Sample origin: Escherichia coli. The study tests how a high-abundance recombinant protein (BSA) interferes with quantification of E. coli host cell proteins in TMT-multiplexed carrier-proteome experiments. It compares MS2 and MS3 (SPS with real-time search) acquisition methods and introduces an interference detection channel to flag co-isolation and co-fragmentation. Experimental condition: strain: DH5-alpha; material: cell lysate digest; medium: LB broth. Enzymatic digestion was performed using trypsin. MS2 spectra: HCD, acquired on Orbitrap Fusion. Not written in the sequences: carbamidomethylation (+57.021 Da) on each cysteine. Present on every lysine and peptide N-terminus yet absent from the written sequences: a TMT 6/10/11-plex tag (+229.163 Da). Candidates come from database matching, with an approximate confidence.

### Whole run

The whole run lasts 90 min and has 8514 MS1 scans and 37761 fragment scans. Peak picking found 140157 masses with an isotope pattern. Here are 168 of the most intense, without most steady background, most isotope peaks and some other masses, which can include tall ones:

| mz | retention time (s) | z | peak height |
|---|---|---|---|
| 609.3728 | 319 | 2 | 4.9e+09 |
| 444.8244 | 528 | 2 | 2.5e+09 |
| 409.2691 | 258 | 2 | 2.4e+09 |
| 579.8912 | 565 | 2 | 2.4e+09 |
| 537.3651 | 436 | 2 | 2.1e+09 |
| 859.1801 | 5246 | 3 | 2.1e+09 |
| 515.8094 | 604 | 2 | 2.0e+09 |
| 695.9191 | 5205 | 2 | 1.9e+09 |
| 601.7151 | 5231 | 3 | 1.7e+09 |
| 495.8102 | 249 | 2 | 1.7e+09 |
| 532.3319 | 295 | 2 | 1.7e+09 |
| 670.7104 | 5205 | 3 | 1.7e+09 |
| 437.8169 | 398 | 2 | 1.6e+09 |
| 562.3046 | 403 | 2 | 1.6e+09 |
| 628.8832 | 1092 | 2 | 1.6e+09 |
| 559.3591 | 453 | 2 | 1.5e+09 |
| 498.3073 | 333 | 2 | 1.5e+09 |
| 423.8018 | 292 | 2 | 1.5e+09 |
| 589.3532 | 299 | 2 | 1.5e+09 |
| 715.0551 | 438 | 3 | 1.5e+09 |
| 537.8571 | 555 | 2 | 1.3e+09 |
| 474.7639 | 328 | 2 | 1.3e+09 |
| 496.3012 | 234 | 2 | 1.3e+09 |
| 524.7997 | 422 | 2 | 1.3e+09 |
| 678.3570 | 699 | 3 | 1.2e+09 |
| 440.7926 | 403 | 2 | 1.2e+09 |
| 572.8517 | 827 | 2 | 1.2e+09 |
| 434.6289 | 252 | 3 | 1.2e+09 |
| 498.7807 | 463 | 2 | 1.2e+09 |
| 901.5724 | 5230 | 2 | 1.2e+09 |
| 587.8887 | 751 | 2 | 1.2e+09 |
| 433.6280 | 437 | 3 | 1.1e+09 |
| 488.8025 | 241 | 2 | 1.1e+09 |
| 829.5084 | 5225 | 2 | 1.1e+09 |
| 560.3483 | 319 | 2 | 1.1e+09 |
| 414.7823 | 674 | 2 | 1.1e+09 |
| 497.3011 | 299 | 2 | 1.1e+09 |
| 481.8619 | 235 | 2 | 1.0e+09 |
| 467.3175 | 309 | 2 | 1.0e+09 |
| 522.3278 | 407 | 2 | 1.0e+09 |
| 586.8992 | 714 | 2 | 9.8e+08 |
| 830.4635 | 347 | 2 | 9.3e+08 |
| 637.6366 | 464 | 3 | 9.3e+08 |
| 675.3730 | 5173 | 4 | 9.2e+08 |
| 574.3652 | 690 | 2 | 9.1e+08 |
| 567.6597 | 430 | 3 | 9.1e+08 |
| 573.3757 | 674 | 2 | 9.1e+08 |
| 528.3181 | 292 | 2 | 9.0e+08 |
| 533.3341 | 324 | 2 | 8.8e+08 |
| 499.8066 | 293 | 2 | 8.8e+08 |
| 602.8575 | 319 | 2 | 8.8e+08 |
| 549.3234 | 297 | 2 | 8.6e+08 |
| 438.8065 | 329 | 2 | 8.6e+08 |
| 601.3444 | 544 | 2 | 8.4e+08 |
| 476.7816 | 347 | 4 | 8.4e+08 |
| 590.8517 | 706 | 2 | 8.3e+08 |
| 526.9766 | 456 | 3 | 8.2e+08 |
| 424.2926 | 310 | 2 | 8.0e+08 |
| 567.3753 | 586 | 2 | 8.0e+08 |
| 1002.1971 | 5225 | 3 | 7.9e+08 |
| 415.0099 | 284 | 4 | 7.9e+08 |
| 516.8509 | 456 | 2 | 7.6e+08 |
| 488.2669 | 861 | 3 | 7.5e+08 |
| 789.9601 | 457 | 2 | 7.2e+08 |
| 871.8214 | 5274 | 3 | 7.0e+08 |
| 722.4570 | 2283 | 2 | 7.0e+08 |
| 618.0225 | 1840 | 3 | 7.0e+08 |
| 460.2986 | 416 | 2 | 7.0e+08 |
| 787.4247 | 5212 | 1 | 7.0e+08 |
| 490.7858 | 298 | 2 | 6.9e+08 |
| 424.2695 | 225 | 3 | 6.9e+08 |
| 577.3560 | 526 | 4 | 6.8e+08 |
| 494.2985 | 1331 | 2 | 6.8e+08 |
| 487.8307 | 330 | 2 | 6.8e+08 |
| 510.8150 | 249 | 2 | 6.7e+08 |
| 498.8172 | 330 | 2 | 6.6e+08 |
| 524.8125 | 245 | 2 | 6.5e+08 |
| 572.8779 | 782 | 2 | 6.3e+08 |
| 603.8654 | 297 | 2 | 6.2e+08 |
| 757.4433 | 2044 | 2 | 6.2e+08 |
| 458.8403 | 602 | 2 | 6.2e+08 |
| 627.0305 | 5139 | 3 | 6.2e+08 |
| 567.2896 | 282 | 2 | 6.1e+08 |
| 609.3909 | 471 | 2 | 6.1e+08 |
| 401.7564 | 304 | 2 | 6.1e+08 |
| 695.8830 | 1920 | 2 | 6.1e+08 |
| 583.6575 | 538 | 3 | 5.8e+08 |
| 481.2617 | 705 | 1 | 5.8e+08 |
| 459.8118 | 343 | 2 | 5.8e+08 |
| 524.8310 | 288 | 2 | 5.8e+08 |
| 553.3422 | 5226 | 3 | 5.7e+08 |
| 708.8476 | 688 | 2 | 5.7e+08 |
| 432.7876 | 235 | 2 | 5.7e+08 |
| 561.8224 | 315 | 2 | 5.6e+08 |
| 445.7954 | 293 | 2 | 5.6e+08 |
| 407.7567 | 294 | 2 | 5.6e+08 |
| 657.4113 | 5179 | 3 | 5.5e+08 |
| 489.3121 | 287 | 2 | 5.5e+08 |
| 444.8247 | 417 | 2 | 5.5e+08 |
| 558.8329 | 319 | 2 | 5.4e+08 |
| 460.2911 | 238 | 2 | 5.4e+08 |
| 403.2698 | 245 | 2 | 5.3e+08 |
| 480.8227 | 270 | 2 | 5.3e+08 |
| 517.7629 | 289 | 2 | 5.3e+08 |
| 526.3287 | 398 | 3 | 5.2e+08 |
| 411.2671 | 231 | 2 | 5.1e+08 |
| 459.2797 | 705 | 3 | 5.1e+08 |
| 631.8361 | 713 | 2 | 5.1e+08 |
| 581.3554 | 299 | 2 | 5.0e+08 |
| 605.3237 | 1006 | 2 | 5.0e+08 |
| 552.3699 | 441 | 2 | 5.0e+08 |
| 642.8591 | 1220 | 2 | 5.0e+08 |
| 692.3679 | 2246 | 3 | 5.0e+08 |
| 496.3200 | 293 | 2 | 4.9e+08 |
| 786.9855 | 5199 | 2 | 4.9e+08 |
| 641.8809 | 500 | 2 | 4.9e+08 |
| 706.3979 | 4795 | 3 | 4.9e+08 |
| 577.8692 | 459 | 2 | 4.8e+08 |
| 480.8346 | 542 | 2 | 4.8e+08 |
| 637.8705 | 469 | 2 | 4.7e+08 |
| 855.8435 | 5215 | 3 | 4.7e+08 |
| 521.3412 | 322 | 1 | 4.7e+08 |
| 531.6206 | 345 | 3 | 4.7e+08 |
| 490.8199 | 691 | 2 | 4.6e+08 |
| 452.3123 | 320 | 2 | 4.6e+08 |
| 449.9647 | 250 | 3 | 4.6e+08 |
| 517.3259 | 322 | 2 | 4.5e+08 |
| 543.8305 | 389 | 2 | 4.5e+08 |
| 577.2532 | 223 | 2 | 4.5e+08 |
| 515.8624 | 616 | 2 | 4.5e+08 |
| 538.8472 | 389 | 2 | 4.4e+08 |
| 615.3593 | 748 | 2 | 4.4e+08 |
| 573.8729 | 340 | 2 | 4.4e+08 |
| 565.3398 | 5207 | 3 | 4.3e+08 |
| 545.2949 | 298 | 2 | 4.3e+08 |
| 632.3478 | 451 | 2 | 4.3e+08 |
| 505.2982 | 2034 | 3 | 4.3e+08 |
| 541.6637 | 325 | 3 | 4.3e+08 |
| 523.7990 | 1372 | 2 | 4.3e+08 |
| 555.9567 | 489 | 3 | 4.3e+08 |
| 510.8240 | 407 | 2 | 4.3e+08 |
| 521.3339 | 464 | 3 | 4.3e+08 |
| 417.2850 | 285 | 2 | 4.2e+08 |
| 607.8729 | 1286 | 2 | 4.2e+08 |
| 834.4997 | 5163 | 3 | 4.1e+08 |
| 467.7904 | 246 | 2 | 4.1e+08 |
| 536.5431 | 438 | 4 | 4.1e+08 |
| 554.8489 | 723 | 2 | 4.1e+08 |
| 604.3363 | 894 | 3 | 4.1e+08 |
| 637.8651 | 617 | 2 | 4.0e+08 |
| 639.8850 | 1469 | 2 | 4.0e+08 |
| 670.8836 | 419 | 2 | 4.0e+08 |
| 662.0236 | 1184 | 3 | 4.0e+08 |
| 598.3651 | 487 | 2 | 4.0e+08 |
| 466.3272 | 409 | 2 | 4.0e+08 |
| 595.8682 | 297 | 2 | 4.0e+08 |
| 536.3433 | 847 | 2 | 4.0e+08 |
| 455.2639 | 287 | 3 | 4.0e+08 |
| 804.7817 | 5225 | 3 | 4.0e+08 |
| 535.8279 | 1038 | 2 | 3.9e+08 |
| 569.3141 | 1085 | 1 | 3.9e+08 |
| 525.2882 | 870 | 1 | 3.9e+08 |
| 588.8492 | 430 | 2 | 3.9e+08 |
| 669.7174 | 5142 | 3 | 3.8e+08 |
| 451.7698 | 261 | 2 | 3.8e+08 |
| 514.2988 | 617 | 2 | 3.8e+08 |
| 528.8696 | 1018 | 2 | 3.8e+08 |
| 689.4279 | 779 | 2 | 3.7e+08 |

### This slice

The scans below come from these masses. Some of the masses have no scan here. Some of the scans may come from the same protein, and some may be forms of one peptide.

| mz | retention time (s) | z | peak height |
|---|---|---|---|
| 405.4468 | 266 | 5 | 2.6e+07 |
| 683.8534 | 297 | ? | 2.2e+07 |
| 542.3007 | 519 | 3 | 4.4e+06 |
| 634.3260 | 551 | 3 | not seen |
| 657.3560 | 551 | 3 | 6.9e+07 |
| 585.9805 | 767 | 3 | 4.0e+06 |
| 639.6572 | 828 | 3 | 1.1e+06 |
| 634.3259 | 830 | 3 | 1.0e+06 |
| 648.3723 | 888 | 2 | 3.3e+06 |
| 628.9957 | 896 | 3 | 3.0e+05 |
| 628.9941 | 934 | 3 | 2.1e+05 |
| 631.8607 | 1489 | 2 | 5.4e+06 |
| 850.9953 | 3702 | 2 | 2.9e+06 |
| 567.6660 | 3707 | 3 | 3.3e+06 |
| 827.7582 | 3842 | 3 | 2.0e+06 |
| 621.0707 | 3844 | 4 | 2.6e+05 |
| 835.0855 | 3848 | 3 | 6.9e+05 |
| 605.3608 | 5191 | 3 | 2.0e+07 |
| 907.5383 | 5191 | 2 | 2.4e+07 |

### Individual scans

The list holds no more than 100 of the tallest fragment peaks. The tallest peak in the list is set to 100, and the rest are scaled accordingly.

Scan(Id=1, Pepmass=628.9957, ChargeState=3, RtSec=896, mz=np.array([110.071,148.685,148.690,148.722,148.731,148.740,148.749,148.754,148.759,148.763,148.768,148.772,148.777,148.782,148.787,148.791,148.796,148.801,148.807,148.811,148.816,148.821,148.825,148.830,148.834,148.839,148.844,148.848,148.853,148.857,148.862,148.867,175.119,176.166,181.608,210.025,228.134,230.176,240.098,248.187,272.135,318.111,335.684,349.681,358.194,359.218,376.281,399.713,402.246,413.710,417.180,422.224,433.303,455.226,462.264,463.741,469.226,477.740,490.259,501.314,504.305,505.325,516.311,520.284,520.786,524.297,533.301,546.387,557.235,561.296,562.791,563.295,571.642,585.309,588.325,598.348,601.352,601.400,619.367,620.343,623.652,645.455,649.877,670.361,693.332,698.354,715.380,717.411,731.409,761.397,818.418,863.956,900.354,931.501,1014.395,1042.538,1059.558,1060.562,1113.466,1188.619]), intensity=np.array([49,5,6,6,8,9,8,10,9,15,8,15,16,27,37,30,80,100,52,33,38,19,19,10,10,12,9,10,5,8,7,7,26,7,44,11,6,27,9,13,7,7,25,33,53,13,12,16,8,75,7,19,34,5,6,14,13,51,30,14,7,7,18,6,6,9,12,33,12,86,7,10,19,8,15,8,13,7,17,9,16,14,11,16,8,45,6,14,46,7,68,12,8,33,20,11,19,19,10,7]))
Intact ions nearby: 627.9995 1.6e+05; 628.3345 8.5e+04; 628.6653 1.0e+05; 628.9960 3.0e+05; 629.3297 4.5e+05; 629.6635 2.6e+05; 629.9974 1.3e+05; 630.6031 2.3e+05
Peptide: EMAHQQIGMEVLNR, confident
From: Translation initiation factor IF-3 (infC, P0A709)
Ions assigned:
m/z 110.07: immonium H
m/z 175.12: y1
m/z 272.14: y2-17
m/z 318.11: internal GME
m/z 349.68: b4^2
m/z 359.22: b1
m/z 402.25: y3
m/z 413.71: b5^2
m/z 417.18: internal GMEV
m/z 462.26: a2
m/z 469.23: b6-17^2
m/z 477.74: b6^2
m/z 490.26: b2
m/z 501.31: y4
m/z 533.30: a3
m/z 561.30: b3
m/z 562.79: b8^2
m/z 563.30: b8^2 isotope
m/z 585.31: y10-18^2
m/z 670.36: a4
m/z 698.35: b4
m/z 761.40: y6
m/z 818.42: y7
m/z 931.50: y8
m/z 1042.54: y9-17
m/z 1059.56: y9
m/z 1060.56: y9 isotope

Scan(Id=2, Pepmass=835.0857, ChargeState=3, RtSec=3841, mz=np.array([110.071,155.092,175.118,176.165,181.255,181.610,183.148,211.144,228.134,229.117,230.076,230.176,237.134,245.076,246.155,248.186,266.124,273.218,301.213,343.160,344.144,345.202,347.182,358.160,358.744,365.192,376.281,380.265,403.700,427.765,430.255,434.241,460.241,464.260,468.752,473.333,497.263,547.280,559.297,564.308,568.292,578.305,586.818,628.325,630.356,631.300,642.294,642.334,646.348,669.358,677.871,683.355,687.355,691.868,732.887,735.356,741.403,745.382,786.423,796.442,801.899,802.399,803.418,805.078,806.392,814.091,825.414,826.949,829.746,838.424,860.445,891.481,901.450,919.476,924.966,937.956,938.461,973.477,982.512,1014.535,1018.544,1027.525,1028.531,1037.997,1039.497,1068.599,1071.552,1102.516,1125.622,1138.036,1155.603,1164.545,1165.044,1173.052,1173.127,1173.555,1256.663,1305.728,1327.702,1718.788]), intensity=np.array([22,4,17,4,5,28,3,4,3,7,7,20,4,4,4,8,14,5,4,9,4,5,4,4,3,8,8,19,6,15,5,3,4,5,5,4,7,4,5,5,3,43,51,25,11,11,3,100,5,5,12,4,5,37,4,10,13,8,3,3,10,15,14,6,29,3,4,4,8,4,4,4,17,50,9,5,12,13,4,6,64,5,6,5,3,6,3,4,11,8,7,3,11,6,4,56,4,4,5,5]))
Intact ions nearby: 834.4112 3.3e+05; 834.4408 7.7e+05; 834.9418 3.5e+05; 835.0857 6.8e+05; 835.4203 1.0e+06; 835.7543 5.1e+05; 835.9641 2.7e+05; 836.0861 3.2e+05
Peptide: AEEAGVDLVEISPNAEPPVCR and a sodium ion in place of a proton (+21.982 Da), position not fixed by the fragments, tentative
From: Translation initiation factor IF-3 (infC, P0A709), if the peptide is right
Ions assigned:
m/z 175.12: y1
m/z 301.21: b1
m/z 430.26: b2
m/z 559.30: b3
m/z 628.33: y5
m/z 687.36: b5
m/z 786.42: b6
m/z 801.90: y14^2
m/z 802.40: y14^2 isotope
m/z 901.45: b7
m/z 1014.54: b8
m/z 1039.50: y9

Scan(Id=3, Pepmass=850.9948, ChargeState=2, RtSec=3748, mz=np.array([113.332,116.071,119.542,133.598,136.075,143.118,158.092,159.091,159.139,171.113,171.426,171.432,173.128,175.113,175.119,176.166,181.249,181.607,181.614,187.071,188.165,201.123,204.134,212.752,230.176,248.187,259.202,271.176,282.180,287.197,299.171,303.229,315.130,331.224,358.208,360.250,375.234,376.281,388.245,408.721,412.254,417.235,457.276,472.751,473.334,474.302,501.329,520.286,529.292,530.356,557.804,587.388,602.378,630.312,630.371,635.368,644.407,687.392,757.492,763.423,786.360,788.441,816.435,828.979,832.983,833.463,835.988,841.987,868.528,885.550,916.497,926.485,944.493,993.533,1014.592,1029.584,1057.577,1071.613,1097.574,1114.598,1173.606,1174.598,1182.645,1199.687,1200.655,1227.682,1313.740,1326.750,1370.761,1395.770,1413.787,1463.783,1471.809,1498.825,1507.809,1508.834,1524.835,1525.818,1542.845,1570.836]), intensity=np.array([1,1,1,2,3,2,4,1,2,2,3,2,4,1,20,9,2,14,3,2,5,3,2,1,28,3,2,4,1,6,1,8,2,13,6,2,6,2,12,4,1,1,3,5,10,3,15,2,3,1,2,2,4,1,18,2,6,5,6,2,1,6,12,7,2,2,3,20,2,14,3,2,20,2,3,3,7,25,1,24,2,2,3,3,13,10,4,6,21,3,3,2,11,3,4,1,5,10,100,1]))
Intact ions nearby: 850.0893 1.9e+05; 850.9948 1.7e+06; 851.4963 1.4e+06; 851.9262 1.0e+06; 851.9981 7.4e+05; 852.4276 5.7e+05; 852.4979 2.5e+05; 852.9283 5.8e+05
Peptide: TGLEGEQLGIVSLR, confident
From: Translation initiation factor IF-3 (infC, P0A709)
Ions assigned:
m/z 143.12: internal GL-28
m/z 158.09: y1-17
m/z 171.11: internal GL
m/z 173.13: internal SL-28
m/z 175.12: y1
m/z 187.07: internal EG
m/z 201.12: internal SL
m/z 271.18: y2-17
m/z 299.17: internal QLG
m/z 303.23: a1
m/z 315.13: internal GEQ
m/z 331.22: b1
m/z 358.21: y3-17
m/z 360.25: a2
m/z 375.23: y3
m/z 388.25: b2
m/z 412.25: internal QLGI
m/z 457.28: y4-17
m/z 473.33: a3
m/z 474.30: y4
m/z 501.33: b3
m/z 587.39: y5
m/z 630.37: b4
m/z 644.41: y6
m/z 687.39: b5
m/z 757.49: y7
m/z 788.44: a6
m/z 816.44: b6
m/z 841.99: p-18^2
m/z 868.53: y8-17
m/z 885.55: y8
m/z 916.50: a7
m/z 926.49: b7-18
m/z 944.49: b7
m/z 1014.59: y9
m/z 1029.58: a8
m/z 1057.58: b8
m/z 1071.61: y10
m/z 1097.57: b9-17
m/z 1114.60: b9
m/z 1182.65: y11-18
m/z 1199.69: a10
m/z 1200.66: y11
m/z 1227.68: b10
m/z 1313.74: y12
m/z 1326.75: b11
m/z 1370.76: y13
m/z 1395.77: b12-18
m/z 1413.79: b12
m/z 1508.83: b13-18

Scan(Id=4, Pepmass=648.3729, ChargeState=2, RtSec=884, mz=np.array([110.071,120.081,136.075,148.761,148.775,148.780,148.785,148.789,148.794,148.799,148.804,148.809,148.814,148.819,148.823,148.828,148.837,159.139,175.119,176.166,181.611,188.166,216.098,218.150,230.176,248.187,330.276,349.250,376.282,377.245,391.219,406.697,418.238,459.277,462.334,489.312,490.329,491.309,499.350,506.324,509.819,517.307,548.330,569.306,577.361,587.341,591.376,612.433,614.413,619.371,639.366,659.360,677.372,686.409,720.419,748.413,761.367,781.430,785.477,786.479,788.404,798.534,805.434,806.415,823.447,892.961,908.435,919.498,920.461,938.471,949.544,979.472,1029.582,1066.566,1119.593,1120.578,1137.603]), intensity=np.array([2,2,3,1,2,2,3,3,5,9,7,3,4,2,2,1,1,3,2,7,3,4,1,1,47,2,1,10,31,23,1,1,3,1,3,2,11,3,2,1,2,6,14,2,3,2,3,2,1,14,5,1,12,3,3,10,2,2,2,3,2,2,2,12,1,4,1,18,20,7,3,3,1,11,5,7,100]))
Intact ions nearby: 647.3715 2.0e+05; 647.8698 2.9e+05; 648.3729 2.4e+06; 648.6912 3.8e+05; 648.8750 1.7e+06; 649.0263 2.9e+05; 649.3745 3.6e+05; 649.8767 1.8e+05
Peptide: FLEEGDK, confident
From: Translation initiation factor IF-3 (infC, P0A709)
Ions assigned:
m/z 120.08: immonium F
m/z 349.25: a1
m/z 376.28: y1
m/z 377.25: b1
m/z 462.33: a2
m/z 490.33: b2
m/z 491.31: y2
m/z 548.33: y3
m/z 591.38: a3
m/z 619.37: b3
m/z 639.37: p-18^2
m/z 659.36: y4-18
m/z 677.37: y4
m/z 720.42: a4
m/z 748.41: b4
m/z 788.40: y5-18
m/z 805.43: b5
m/z 806.42: y5
m/z 919.50: y6
m/z 920.46: b6

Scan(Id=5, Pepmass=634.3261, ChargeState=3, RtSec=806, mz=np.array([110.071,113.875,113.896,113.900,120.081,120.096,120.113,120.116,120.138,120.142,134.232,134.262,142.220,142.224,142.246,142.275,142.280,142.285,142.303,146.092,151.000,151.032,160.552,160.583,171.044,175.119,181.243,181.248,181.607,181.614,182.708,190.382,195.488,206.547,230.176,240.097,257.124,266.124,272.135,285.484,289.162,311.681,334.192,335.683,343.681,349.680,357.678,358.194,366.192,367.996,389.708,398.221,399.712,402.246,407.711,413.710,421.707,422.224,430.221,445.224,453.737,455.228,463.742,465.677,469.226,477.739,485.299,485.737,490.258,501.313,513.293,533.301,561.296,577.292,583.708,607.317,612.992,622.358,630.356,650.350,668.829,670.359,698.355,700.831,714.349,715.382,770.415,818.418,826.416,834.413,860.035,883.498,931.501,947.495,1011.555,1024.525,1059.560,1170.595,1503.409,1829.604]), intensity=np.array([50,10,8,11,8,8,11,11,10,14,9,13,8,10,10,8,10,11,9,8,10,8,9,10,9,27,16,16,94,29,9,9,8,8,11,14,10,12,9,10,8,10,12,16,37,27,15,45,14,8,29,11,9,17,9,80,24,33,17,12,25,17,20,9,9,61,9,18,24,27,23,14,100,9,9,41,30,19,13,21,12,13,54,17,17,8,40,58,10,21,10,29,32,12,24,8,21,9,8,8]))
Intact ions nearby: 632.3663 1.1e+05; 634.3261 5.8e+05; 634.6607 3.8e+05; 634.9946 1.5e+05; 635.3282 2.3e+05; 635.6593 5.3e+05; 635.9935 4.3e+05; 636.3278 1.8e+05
Against scan 1, the neutral mass is about 15.99 Da heavier. The peaks in common include scan 1's b3, b4, b4^2, b5^2, b6^2, y1, y3 and y4. Shifted by that mass: that scan's y7 to 834.41, y8 to 947.50.
Peptide: EMAHQQIGM[Oxidation]EVLNR, leaning; EM[Oxidation]AHQQIGMEVLNR, doubtful; EMAH[Oxidation]QQIGMEVLNR, doubtful
From: Translation initiation factor IF-3 (infC, P0A709)
Ions assigned (best match):
m/z 110.07: immonium H
m/z 175.12: y1
m/z 272.14: y2-17
m/z 289.16: y2
m/z 349.68: b4^2
m/z 402.25: y3
m/z 413.71: b5^2
m/z 469.23: b6-17^2
m/z 477.74: b6^2
m/z 490.26: b2
m/z 501.31: y4
m/z 533.30: a3
m/z 561.30: b3
m/z 612.99: p-64^3
m/z 630.36: y5
m/z 670.36: a4
m/z 698.36: b4
m/z 700.83: b10^2
m/z 770.42: y7-64
m/z 826.42: b5
m/z 834.41: y7
m/z 883.50: y8-64
m/z 947.50: y8

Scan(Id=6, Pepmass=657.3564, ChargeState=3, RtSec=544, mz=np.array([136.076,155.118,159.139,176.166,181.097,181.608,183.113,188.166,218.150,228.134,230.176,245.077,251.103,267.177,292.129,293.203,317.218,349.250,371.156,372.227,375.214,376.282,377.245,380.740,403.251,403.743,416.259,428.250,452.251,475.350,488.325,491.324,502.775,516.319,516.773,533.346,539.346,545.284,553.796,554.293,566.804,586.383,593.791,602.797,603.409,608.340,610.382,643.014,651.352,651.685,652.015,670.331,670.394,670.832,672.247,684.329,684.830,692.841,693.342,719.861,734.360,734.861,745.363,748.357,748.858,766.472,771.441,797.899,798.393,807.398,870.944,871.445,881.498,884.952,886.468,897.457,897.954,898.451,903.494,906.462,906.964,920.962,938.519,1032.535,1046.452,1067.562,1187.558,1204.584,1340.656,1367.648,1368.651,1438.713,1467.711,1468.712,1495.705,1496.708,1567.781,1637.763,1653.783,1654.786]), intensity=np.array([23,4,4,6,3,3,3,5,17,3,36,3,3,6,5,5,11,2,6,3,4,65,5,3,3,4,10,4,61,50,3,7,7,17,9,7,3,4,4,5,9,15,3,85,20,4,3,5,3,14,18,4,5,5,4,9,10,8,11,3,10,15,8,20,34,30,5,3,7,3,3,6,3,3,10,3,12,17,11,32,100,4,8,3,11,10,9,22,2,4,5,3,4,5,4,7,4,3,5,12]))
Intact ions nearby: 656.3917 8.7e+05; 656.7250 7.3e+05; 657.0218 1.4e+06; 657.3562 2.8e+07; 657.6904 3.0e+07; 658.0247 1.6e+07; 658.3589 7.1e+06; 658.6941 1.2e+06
Peptide: FRPGTDEGDYQVK, confident
From: Translation initiation factor IF-3 (infC, P0A709)
Ions assigned:
m/z 136.08: immonium Y
m/z 228.13: internal QV
m/z 245.08: internal DE
m/z 267.18: b2^2
m/z 292.13: internal YQ
m/z 349.25: a1
m/z 371.16: internal PGTD
m/z 376.28: y1
m/z 377.25: b1
m/z 452.25: b6^2
m/z 475.35: y2
m/z 516.32: b2-17
m/z 516.77: b7^2
m/z 533.35: b2
m/z 545.28: b8^2
m/z 586.38: y3-17
m/z 593.79: b9-18^2
m/z 602.80: b9^2
m/z 603.41: y3
m/z 651.35: p-18^3
m/z 651.69: p-17^3
m/z 652.02: p-17^3 isotope
m/z 670.39: b4-17
m/z 670.83: y10^2
m/z 684.33: b10^2
m/z 684.83: b10^2 isotope
m/z 748.36: b11^2
m/z 748.86: b11^2 isotope
m/z 766.47: y4
m/z 771.44: b5-17
m/z 797.90: b12^2
m/z 881.50: y5
m/z 886.47: b6-17
m/z 903.49: b6
m/z 938.52: y6
m/z 1032.54: b7
m/z 1067.56: y7
m/z 1187.56: b9-17
m/z 1204.58: b9
m/z 1340.66: y10
m/z 1367.65: b10
m/z 1368.65: b10 isotope
m/z 1467.71: a11
m/z 1468.71: a11 isotope
m/z 1495.71: b11
m/z 1496.71: b11 isotope

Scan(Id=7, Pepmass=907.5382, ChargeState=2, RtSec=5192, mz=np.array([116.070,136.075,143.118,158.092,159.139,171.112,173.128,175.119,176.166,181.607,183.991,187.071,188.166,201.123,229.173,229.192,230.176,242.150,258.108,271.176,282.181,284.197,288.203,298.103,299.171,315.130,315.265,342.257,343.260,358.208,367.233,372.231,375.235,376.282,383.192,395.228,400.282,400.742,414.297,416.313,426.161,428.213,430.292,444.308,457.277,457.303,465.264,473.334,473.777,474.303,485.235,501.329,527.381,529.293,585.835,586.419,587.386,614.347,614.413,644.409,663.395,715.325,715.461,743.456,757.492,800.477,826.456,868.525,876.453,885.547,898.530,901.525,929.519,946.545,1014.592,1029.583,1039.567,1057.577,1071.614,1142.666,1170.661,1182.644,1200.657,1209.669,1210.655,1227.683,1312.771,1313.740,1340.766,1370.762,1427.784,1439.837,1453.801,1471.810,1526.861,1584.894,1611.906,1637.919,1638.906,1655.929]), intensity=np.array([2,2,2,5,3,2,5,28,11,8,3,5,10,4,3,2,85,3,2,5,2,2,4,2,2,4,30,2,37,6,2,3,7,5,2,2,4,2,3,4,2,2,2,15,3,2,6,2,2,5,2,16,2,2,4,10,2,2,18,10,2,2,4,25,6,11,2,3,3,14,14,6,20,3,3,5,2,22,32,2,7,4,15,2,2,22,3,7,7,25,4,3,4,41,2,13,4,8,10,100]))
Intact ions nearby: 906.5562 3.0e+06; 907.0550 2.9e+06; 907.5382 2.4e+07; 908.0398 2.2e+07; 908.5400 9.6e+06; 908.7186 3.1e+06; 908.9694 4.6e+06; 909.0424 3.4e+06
Compared with scan 3, this peptide measures about 113.09 Da heavier. The peaks in common include scan 3's y6, y7, y8, y9, y10, y11, y12 and y13. Moved by the same mass: that scan's b3 to 614.41 (b4 here), b4 to 743.46 (b5 here), b5 to 800.48 (b6 here), b6 to 929.52 (b7 here), b7 to 1057.58 (b8 here).
Peptide: LTGLEGEQLGIVSLR, confident
From: Translation initiation factor IF-3 (infC, P0A709)
Ions assigned:
m/z 143.12: internal GL-28
m/z 158.09: y1-17
m/z 171.11: internal GL
m/z 173.13: internal SL-28
m/z 175.12: y1
m/z 187.07: internal EG
m/z 201.12: internal SL
m/z 242.15: internal QL
m/z 258.11: internal EQ
m/z 271.18: y2-17
m/z 284.20: internal LGI
m/z 288.20: y2
m/z 299.17: internal QLG
m/z 315.13: internal GEQ
m/z 358.21: y3-17
m/z 375.24: y3
m/z 428.21: internal GEQL
m/z 457.28: y4-17
m/z 474.30: y4
m/z 587.39: y5
m/z 614.41: b4
m/z 644.41: y6
m/z 743.46: b5
m/z 757.49: y7
m/z 800.48: b6
m/z 868.53: y8-17
m/z 885.55: y8
m/z 898.53: p-18^2
m/z 901.53: a7
m/z 929.52: b7
m/z 1014.59: y9
m/z 1029.58: a8
m/z 1039.57: b8-18
m/z 1057.58: b8
m/z 1071.61: y10
m/z 1142.67: a9
m/z 1170.66: b9
m/z 1182.64: y11-18
m/z 1200.66: y11
m/z 1209.67: b10-18
m/z 1210.66: b10-17
m/z 1227.68: b10
m/z 1312.77: a11
m/z 1313.74: y12
m/z 1340.77: b11
m/z 1370.76: y13
m/z 1439.84: b12
m/z 1453.80: y14-18
m/z 1471.81: y14
m/z 1526.86: b13

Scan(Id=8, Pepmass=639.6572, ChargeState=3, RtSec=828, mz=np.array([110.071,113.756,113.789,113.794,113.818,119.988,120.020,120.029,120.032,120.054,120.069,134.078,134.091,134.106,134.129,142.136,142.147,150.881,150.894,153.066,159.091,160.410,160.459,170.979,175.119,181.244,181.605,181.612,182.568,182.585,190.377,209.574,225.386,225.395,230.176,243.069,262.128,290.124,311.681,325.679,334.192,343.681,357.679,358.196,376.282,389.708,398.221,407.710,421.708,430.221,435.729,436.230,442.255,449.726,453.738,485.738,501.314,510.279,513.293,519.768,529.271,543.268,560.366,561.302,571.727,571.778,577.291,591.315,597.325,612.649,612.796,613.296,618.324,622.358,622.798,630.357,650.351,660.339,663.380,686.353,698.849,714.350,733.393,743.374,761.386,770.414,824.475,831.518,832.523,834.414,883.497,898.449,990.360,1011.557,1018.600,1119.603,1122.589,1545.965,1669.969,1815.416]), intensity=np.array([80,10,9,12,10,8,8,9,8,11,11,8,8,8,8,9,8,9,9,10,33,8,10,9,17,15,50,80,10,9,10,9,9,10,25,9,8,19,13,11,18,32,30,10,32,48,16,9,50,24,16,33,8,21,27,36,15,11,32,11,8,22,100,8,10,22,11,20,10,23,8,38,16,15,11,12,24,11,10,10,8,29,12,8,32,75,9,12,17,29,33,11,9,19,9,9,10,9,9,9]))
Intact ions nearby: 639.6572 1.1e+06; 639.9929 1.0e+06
Peptide: EM[Oxidation]AHQQIGM[Oxidation]EVLNR, confident
From: Translation initiation factor IF-3 (infC, P0A709)
Ions assigned:
m/z 110.07: immonium H
m/z 175.12: y1
m/z 357.68: b4^2
m/z 421.71: b5^2
m/z 442.26: b2-64
m/z 485.74: b6^2
m/z 501.31: y4
m/z 513.29: b3-64
m/z 529.27: y9-18^2
m/z 577.29: b3
m/z 618.32: p-64^3
m/z 630.36: y5
m/z 650.35: b4-64
m/z 686.35: a4
m/z 714.35: b4
m/z 834.41: y7

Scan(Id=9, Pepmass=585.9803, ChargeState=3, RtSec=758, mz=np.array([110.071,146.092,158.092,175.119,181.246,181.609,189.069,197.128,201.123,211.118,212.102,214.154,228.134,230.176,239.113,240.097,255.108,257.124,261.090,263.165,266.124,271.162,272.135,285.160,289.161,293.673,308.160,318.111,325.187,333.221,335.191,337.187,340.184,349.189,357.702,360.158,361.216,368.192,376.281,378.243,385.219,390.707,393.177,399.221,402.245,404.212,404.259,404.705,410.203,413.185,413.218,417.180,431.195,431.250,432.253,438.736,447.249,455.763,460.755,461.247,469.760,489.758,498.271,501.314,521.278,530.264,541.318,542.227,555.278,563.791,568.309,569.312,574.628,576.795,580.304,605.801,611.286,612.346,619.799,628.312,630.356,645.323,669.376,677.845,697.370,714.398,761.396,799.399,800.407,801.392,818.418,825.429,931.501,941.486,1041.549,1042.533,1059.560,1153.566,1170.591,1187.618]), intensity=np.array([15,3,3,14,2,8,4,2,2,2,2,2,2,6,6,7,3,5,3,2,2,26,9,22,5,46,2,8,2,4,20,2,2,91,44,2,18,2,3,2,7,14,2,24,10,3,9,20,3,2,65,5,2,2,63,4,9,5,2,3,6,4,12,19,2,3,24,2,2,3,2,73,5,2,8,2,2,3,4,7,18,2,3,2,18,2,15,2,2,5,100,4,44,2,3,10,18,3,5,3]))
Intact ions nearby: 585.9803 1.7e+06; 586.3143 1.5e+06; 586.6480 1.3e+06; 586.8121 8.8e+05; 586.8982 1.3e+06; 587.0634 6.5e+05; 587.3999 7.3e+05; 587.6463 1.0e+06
Compared with scan 1, this peptide measures about 129.05 Da lighter. Shared peaks include scan 1's y1, y3, y4, y6, y7, y8 and y9. Shifted by that mass, divided by the ion's charge: scan 1's b2 to 361.22 (b1 here), b3 to 432.25 (b2 here), b4 to 569.31 (b3 here), b4^2 to 285.16 (b3^2 here), b5^2 to 349.19 (b4^2 here).
Peptide: MAHQQIGMEVLNR, confident
From: Translation initiation factor IF-3 (infC, P0A709)
Ions assigned:
m/z 110.07: immonium H
m/z 158.09: y1-17
m/z 175.12: y1
m/z 189.07: internal GM
m/z 228.13: internal LN
m/z 257.12: internal QQ
m/z 261.09: internal ME
m/z 266.12: internal HQ
m/z 272.14: y2-17
m/z 285.16: b3^2
m/z 289.16: y2
m/z 318.11: internal GME
m/z 333.22: a1
m/z 340.18: b4-18^2
m/z 349.19: b4^2
m/z 360.16: internal MEV
m/z 361.22: b1
m/z 385.22: y3-17
m/z 402.25: y3
m/z 404.21: b5-18^2
m/z 404.26: a2
m/z 404.71: b5-17^2
m/z 413.22: b5^2
m/z 417.18: internal GMEV
m/z 431.20: internal IGME
m/z 432.25: b2
m/z 460.76: b6-18^2
m/z 461.25: b6-17^2
m/z 469.76: b6^2
m/z 489.76: b7-17^2
m/z 498.27: b7^2
m/z 501.31: y4
m/z 521.28: y9-18^2
m/z 541.32: a3
m/z 555.28: b8-17^2
m/z 563.79: b8^2
m/z 569.31: b3
m/z 580.30: p-17^3
m/z 612.35: y5-18
m/z 619.80: b9-17^2
m/z 628.31: b9^2
m/z 630.36: y5
m/z 669.38: a4
m/z 677.85: b10^2
m/z 697.37: b4
m/z 761.40: y6
m/z 800.41: y7-18
m/z 801.39: y7-17
m/z 818.42: y7
m/z 825.43: b5
m/z 931.50: y8
m/z 1041.55: y9-18
m/z 1042.53: y9-17
m/z 1059.56: y9
m/z 1170.59: y10-17
m/z 1187.62: y10

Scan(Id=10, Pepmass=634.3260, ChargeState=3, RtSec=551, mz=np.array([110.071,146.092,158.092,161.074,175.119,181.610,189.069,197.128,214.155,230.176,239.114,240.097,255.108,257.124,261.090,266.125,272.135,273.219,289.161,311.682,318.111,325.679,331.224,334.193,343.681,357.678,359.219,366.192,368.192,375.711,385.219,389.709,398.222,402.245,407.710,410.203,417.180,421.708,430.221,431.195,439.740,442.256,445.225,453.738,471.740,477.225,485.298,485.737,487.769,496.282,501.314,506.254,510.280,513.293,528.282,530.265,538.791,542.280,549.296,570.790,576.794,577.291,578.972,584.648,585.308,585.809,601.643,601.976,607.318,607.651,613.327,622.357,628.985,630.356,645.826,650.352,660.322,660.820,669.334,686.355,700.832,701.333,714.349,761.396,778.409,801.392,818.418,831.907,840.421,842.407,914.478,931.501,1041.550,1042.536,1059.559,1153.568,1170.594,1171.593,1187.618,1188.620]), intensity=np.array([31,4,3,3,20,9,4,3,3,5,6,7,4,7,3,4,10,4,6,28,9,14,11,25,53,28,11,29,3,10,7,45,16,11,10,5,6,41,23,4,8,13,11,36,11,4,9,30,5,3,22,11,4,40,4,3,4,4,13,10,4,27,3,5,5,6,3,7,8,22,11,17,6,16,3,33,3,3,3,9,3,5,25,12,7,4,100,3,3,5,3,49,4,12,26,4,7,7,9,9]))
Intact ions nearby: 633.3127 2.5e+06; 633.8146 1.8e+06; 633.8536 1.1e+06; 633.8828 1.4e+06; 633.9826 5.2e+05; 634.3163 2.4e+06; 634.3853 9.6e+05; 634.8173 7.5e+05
Relative to scan 8, this peptide measures about 15.99 Da lighter. The peaks in common include that scan's b3, b4, b4^2, b5^2, b6^2, y1, y4 and y5. Shifted by that mass: scan 8's y7 to 818.42.
Peptide: EM[Oxidation]AHQQIGMEVLNR, confident
From: Translation initiation factor IF-3 (infC, P0A709)
Ions assigned:
m/z 110.07: immonium H
m/z 158.09: y1-17
m/z 161.07: internal GM-28
m/z 175.12: y1
m/z 189.07: internal GM
m/z 257.12: internal QQ
m/z 261.09: internal ME
m/z 266.13: internal HQ
m/z 272.14: y2-17
m/z 289.16: y2
m/z 318.11: internal GME
m/z 331.22: a1
m/z 357.68: b4^2
m/z 359.22: b1
m/z 385.22: y3-17
m/z 402.25: y3
m/z 417.18: internal GMEV
m/z 421.71: b5^2
m/z 431.20: internal IGME
m/z 477.23: b6-17^2
m/z 485.74: b6^2
m/z 501.31: y4
m/z 506.25: b2
m/z 513.29: b3-64
m/z 542.28: b7^2
m/z 549.30: a3
m/z 570.79: b8^2
m/z 577.29: b3
m/z 585.31: y10-18^2
m/z 585.81: y10-17^2
m/z 613.33: y5-17
m/z 630.36: y5
m/z 650.35: b4-64
m/z 686.36: a4
m/z 700.83: b10^2
m/z 714.35: b4
m/z 761.40: y6
m/z 778.41: b5-64
m/z 801.39: y7-17
m/z 818.42: y7
m/z 842.41: b5
m/z 914.48: y8-17
m/z 931.50: y8
m/z 1041.55: y9-18
m/z 1042.54: y9-17
m/z 1059.56: y9
m/z 1170.59: y10-17
m/z 1171.59: y10-17 isotope
m/z 1187.62: y10
m/z 1188.62: y10 isotope

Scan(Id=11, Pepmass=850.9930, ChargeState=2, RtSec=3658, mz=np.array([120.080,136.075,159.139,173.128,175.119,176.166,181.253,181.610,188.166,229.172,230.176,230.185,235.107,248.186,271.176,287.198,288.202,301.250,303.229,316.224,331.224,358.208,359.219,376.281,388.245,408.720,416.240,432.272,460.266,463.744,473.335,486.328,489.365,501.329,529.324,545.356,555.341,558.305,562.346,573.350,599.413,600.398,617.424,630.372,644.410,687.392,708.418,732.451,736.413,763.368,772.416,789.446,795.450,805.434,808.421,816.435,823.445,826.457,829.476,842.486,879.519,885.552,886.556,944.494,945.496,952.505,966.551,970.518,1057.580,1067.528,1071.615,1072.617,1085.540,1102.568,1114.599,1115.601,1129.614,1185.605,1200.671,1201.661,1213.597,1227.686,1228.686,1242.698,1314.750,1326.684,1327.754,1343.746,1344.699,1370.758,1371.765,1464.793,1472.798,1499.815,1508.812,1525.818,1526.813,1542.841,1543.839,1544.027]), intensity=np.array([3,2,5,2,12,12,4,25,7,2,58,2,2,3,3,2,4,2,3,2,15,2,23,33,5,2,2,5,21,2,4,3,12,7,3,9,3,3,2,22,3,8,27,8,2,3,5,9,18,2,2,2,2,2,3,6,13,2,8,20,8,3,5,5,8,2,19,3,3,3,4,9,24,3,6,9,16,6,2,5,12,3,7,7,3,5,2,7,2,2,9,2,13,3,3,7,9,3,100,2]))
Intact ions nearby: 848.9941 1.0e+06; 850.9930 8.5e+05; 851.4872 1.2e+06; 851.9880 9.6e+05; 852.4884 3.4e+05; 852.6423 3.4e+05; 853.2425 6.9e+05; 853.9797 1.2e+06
Same precursor as scan 3, but 2 min earlier. Recurring here: scan 3's b9, b10, y1, y6, y8, y10, y11 and y13.
Peptide: TGLEGEQLGIVSLR, fairly confident
From: Translation initiation factor IF-3 (infC, P0A709)
Ions assigned:
m/z 175.12: y1
m/z 271.18: y2-17
m/z 288.20: y2
m/z 303.23: a1
m/z 331.22: b1
m/z 358.21: y3-17
m/z 388.25: b2
m/z 473.34: a3
m/z 501.33: b3
m/z 630.37: b4
m/z 644.41: y6
m/z 687.39: b5
m/z 816.44: b6
m/z 842.49: p-17^2
m/z 885.55: y8
m/z 944.49: b7
m/z 1057.58: b8
m/z 1071.62: y10
m/z 1114.60: b9
m/z 1200.67: y11
m/z 1227.69: b10
m/z 1370.76: y13

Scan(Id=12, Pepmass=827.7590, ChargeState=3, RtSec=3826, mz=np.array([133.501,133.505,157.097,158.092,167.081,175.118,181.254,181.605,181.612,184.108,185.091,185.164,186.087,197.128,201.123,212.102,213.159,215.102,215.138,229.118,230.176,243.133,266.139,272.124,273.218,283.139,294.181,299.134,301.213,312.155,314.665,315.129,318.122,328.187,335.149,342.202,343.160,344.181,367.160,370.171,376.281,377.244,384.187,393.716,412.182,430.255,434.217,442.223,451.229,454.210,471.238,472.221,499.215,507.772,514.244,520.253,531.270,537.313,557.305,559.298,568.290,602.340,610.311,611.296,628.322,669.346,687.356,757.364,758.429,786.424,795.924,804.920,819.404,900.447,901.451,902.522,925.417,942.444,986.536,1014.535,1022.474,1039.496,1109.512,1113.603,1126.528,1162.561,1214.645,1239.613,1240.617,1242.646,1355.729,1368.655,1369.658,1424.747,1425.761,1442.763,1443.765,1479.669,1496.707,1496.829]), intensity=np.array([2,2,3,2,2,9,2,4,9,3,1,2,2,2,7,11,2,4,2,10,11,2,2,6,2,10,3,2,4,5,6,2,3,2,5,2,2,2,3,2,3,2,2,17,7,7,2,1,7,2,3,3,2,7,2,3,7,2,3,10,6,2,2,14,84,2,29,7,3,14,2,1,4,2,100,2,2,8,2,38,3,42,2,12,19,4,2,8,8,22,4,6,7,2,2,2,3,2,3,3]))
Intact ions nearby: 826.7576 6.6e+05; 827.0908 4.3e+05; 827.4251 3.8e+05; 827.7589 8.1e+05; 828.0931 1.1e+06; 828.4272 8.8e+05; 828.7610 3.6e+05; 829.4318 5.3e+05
Peptide: AEEAGVDLVEISPNAEPPVCR, confident
From: Translation initiation factor IF-3 (infC, P0A709)
Ions assigned:
m/z 157.10: internal GV
m/z 158.09: y1-17
m/z 167.08: internal SP-18
m/z 175.12: y1
m/z 184.11: internal PN-28
m/z 185.09: internal SP
m/z 185.16: internal LV-28
m/z 186.09: internal NA
m/z 197.13: internal PV
m/z 201.12: internal IS
m/z 212.10: internal PN
m/z 213.16: internal LV
m/z 215.10: internal VD
m/z 215.14: internal EI-28
m/z 229.12: internal DL
m/z 243.13: internal EI
m/z 266.14: y4^2
m/z 272.12: internal GVD
m/z 283.14: internal PNA
m/z 294.18: internal PPV
m/z 299.13: internal SPN
m/z 314.67: y5^2
m/z 315.13: internal NAE
m/z 318.12: y2-17
m/z 328.19: internal VDL
m/z 335.15: y2
m/z 342.20: internal LVE
m/z 343.16: internal AGVD
m/z 370.17: internal SPNA
m/z 412.18: internal PNAE
m/z 434.22: y3
m/z 454.21: internal PPVC
m/z 514.24: y4-17
m/z 520.25: y9^2
m/z 531.27: y4
m/z 559.30: b3
m/z 611.30: y5-17
m/z 628.32: y5
m/z 669.35: b5-18
m/z 687.36: b5
m/z 757.36: y6
m/z 786.42: b6
m/z 901.45: b7
m/z 925.42: y8-17
m/z 942.44: y8
m/z 986.54: a8
m/z 1014.54: b8
m/z 1022.47: y9-17
m/z 1039.50: y9
m/z 1109.51: y10-17
m/z 1113.60: b9
m/z 1126.53: y10
m/z 1214.65: a10
m/z 1239.61: y11
m/z 1240.62: y11 isotope
m/z 1242.65: b10
m/z 1355.73: b11
m/z 1368.66: y12
m/z 1369.66: y12 isotope
m/z 1424.75: b12-18
m/z 1425.76: b12-18 isotope
m/z 1442.76: b12

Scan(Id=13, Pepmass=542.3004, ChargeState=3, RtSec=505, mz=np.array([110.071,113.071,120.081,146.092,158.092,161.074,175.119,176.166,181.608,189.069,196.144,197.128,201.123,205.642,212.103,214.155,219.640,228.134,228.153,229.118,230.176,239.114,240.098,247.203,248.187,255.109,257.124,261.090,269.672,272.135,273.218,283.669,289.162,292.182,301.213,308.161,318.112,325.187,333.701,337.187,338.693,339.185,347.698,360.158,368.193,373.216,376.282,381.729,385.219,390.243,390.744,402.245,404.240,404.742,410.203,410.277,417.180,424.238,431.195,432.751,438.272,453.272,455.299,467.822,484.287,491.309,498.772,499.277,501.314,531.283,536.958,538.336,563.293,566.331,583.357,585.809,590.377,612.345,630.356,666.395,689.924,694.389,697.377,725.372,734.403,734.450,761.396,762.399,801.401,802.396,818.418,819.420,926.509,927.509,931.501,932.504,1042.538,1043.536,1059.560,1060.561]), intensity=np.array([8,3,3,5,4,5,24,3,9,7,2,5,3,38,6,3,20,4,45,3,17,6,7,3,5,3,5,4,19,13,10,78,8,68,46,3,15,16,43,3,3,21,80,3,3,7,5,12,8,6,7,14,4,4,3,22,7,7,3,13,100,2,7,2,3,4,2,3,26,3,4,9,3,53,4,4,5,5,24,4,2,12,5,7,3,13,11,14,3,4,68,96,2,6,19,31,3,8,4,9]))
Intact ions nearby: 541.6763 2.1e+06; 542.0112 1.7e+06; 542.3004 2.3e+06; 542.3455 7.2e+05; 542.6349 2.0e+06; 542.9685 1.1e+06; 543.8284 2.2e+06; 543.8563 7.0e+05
Against scan 9, this peptide measures about 131.04 Da lighter. The peaks in common include that scan's y2, y3, y4, y5, y6, y7, y8 and y9. Shifted by that mass, divided by the ion's charge: scan 9's b2 to 301.21 (b1 here), b3 to 438.27 (b2 here), b3^2 to 219.64 (b2^2 here), b4 to 566.33 (b3 here), b4^2 to 283.67 (b3^2 here).
Peptide: AHQQIGMEVLNR, confident
From: Translation initiation factor IF-3 (infC, P0A709)
Ions assigned:
m/z 110.07: immonium H
m/z 158.09: y1-17
m/z 161.07: internal GM-28
m/z 175.12: y1
m/z 189.07: internal GM
m/z 201.12: internal EV-28
m/z 219.64: b2^2
m/z 228.13: internal LN
m/z 229.12: internal EV
m/z 257.12: internal QQ
m/z 261.09: internal ME
m/z 272.14: y2-17
m/z 283.67: b3^2
m/z 289.16: y2
m/z 301.21: b1
m/z 318.11: internal GME
m/z 338.69: b4-18^2
m/z 339.19: b4-17^2
m/z 347.70: b4^2
m/z 360.16: internal MEV
m/z 385.22: y3-17
m/z 402.25: y3
m/z 404.24: b5^2
m/z 410.28: a2
m/z 417.18: internal GMEV
m/z 424.24: b6-17^2
m/z 431.20: internal IGME
m/z 432.75: b6^2
m/z 438.27: b2
m/z 484.29: y4-17
m/z 501.31: y4
m/z 538.34: a3
m/z 566.33: b3
m/z 585.81: y10-17^2
m/z 612.35: y5-18
m/z 630.36: y5
m/z 666.40: a4
m/z 694.39: b4
m/z 761.40: y6
m/z 801.40: y7-17
m/z 818.42: y7
m/z 931.50: y8
m/z 1042.54: y9-17
m/z 1059.56: y9

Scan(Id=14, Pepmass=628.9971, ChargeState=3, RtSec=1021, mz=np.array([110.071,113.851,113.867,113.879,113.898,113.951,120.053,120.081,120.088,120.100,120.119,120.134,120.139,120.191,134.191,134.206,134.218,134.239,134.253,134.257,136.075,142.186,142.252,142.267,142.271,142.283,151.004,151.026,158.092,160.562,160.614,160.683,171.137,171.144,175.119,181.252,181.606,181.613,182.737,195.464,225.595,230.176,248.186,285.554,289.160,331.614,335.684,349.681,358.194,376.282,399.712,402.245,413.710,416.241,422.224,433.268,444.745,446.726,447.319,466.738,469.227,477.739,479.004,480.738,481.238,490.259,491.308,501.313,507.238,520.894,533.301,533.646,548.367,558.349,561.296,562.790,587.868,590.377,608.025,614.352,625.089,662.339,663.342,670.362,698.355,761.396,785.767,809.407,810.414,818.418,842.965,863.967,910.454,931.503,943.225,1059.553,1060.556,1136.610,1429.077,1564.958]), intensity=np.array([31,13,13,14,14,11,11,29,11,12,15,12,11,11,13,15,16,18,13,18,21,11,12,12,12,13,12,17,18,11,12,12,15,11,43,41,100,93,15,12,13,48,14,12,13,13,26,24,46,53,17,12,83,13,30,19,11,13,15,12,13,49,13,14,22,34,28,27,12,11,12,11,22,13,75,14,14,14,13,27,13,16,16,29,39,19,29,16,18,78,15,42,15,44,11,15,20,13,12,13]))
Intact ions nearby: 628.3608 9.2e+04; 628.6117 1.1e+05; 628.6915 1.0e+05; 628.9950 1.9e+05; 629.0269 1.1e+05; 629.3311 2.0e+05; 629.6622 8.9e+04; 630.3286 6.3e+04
The same precursor as scan 1, but 2 min later. The peaks in common include scan 1's b8^2, y1, y3, y4, y6, y7, y8 and y9.
Peptide: EMAHQQIGMEVLNR, confident
From: Translation initiation factor IF-3 (infC, P0A709)
Ions assigned:
m/z 110.07: immonium H
m/z 158.09: y1-17
m/z 175.12: y1
m/z 289.16: y2
m/z 349.68: b4^2
m/z 402.25: y3
m/z 413.71: b5^2
m/z 469.23: b6-17^2
m/z 477.74: b6^2
m/z 490.26: b2
m/z 501.31: y4
m/z 533.30: a3
m/z 561.30: b3
m/z 562.79: b8^2
m/z 698.36: b4
m/z 761.40: y6
m/z 818.42: y7
m/z 931.50: y8
m/z 1059.55: y9
m/z 1060.56: y9 isotope

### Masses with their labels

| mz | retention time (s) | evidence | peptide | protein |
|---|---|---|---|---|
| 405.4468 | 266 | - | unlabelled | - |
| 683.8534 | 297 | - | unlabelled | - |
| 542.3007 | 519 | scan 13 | AHQQIGMEVLNR | infC |
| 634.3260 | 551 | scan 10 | EM[Oxidation]AHQQIGMEVLNR | infC |
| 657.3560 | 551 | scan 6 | FRPGTDEGDYQVK | infC |
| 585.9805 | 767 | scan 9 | MAHQQIGMEVLNR | infC |
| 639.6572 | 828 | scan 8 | EM[Oxidation]AHQQIGM[Oxidation]EVLNR | infC |
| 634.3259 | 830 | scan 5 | EMAHQQIGM[Oxidation]EVLNR (site uncertain) | infC |
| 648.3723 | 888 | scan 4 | FLEEGDK | infC |
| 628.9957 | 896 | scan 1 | EMAHQQIGMEVLNR | infC |
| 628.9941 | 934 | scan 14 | EMAHQQIGMEVLNR | infC |
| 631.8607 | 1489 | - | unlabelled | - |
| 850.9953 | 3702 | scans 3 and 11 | TGLEGEQLGIVSLR | infC |
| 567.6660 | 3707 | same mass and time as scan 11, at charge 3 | TGLEGEQLGIVSLR | infC |
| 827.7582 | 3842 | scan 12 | AEEAGVDLVEISPNAEPPVCR | infC |
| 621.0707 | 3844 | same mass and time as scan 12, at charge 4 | AEEAGVDLVEISPNAEPPVCR | infC |
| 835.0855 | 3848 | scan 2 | AEEAGVDLVEISPNAEPPVCR plus a sodium ion in place of a proton (+21.982 Da), site not determined (only a guess) | infC, if the peptide is right |
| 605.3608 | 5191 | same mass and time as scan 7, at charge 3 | LTGLEGEQLGIVSLR | infC |
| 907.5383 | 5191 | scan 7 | LTGLEGEQLGIVSLR | infC |

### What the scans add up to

- Scans 1, 3, 4, 5, 6, 7, 8, 9, 10, 11, 12, 13 and 14: 8 peptides of Translation initiation factor IF-3 (infC, P0A709). These scans cover residues 26-40, 46-66, 98-110, 117-123 and 134-147 of its 180 residues. Scan 2 may belong here too.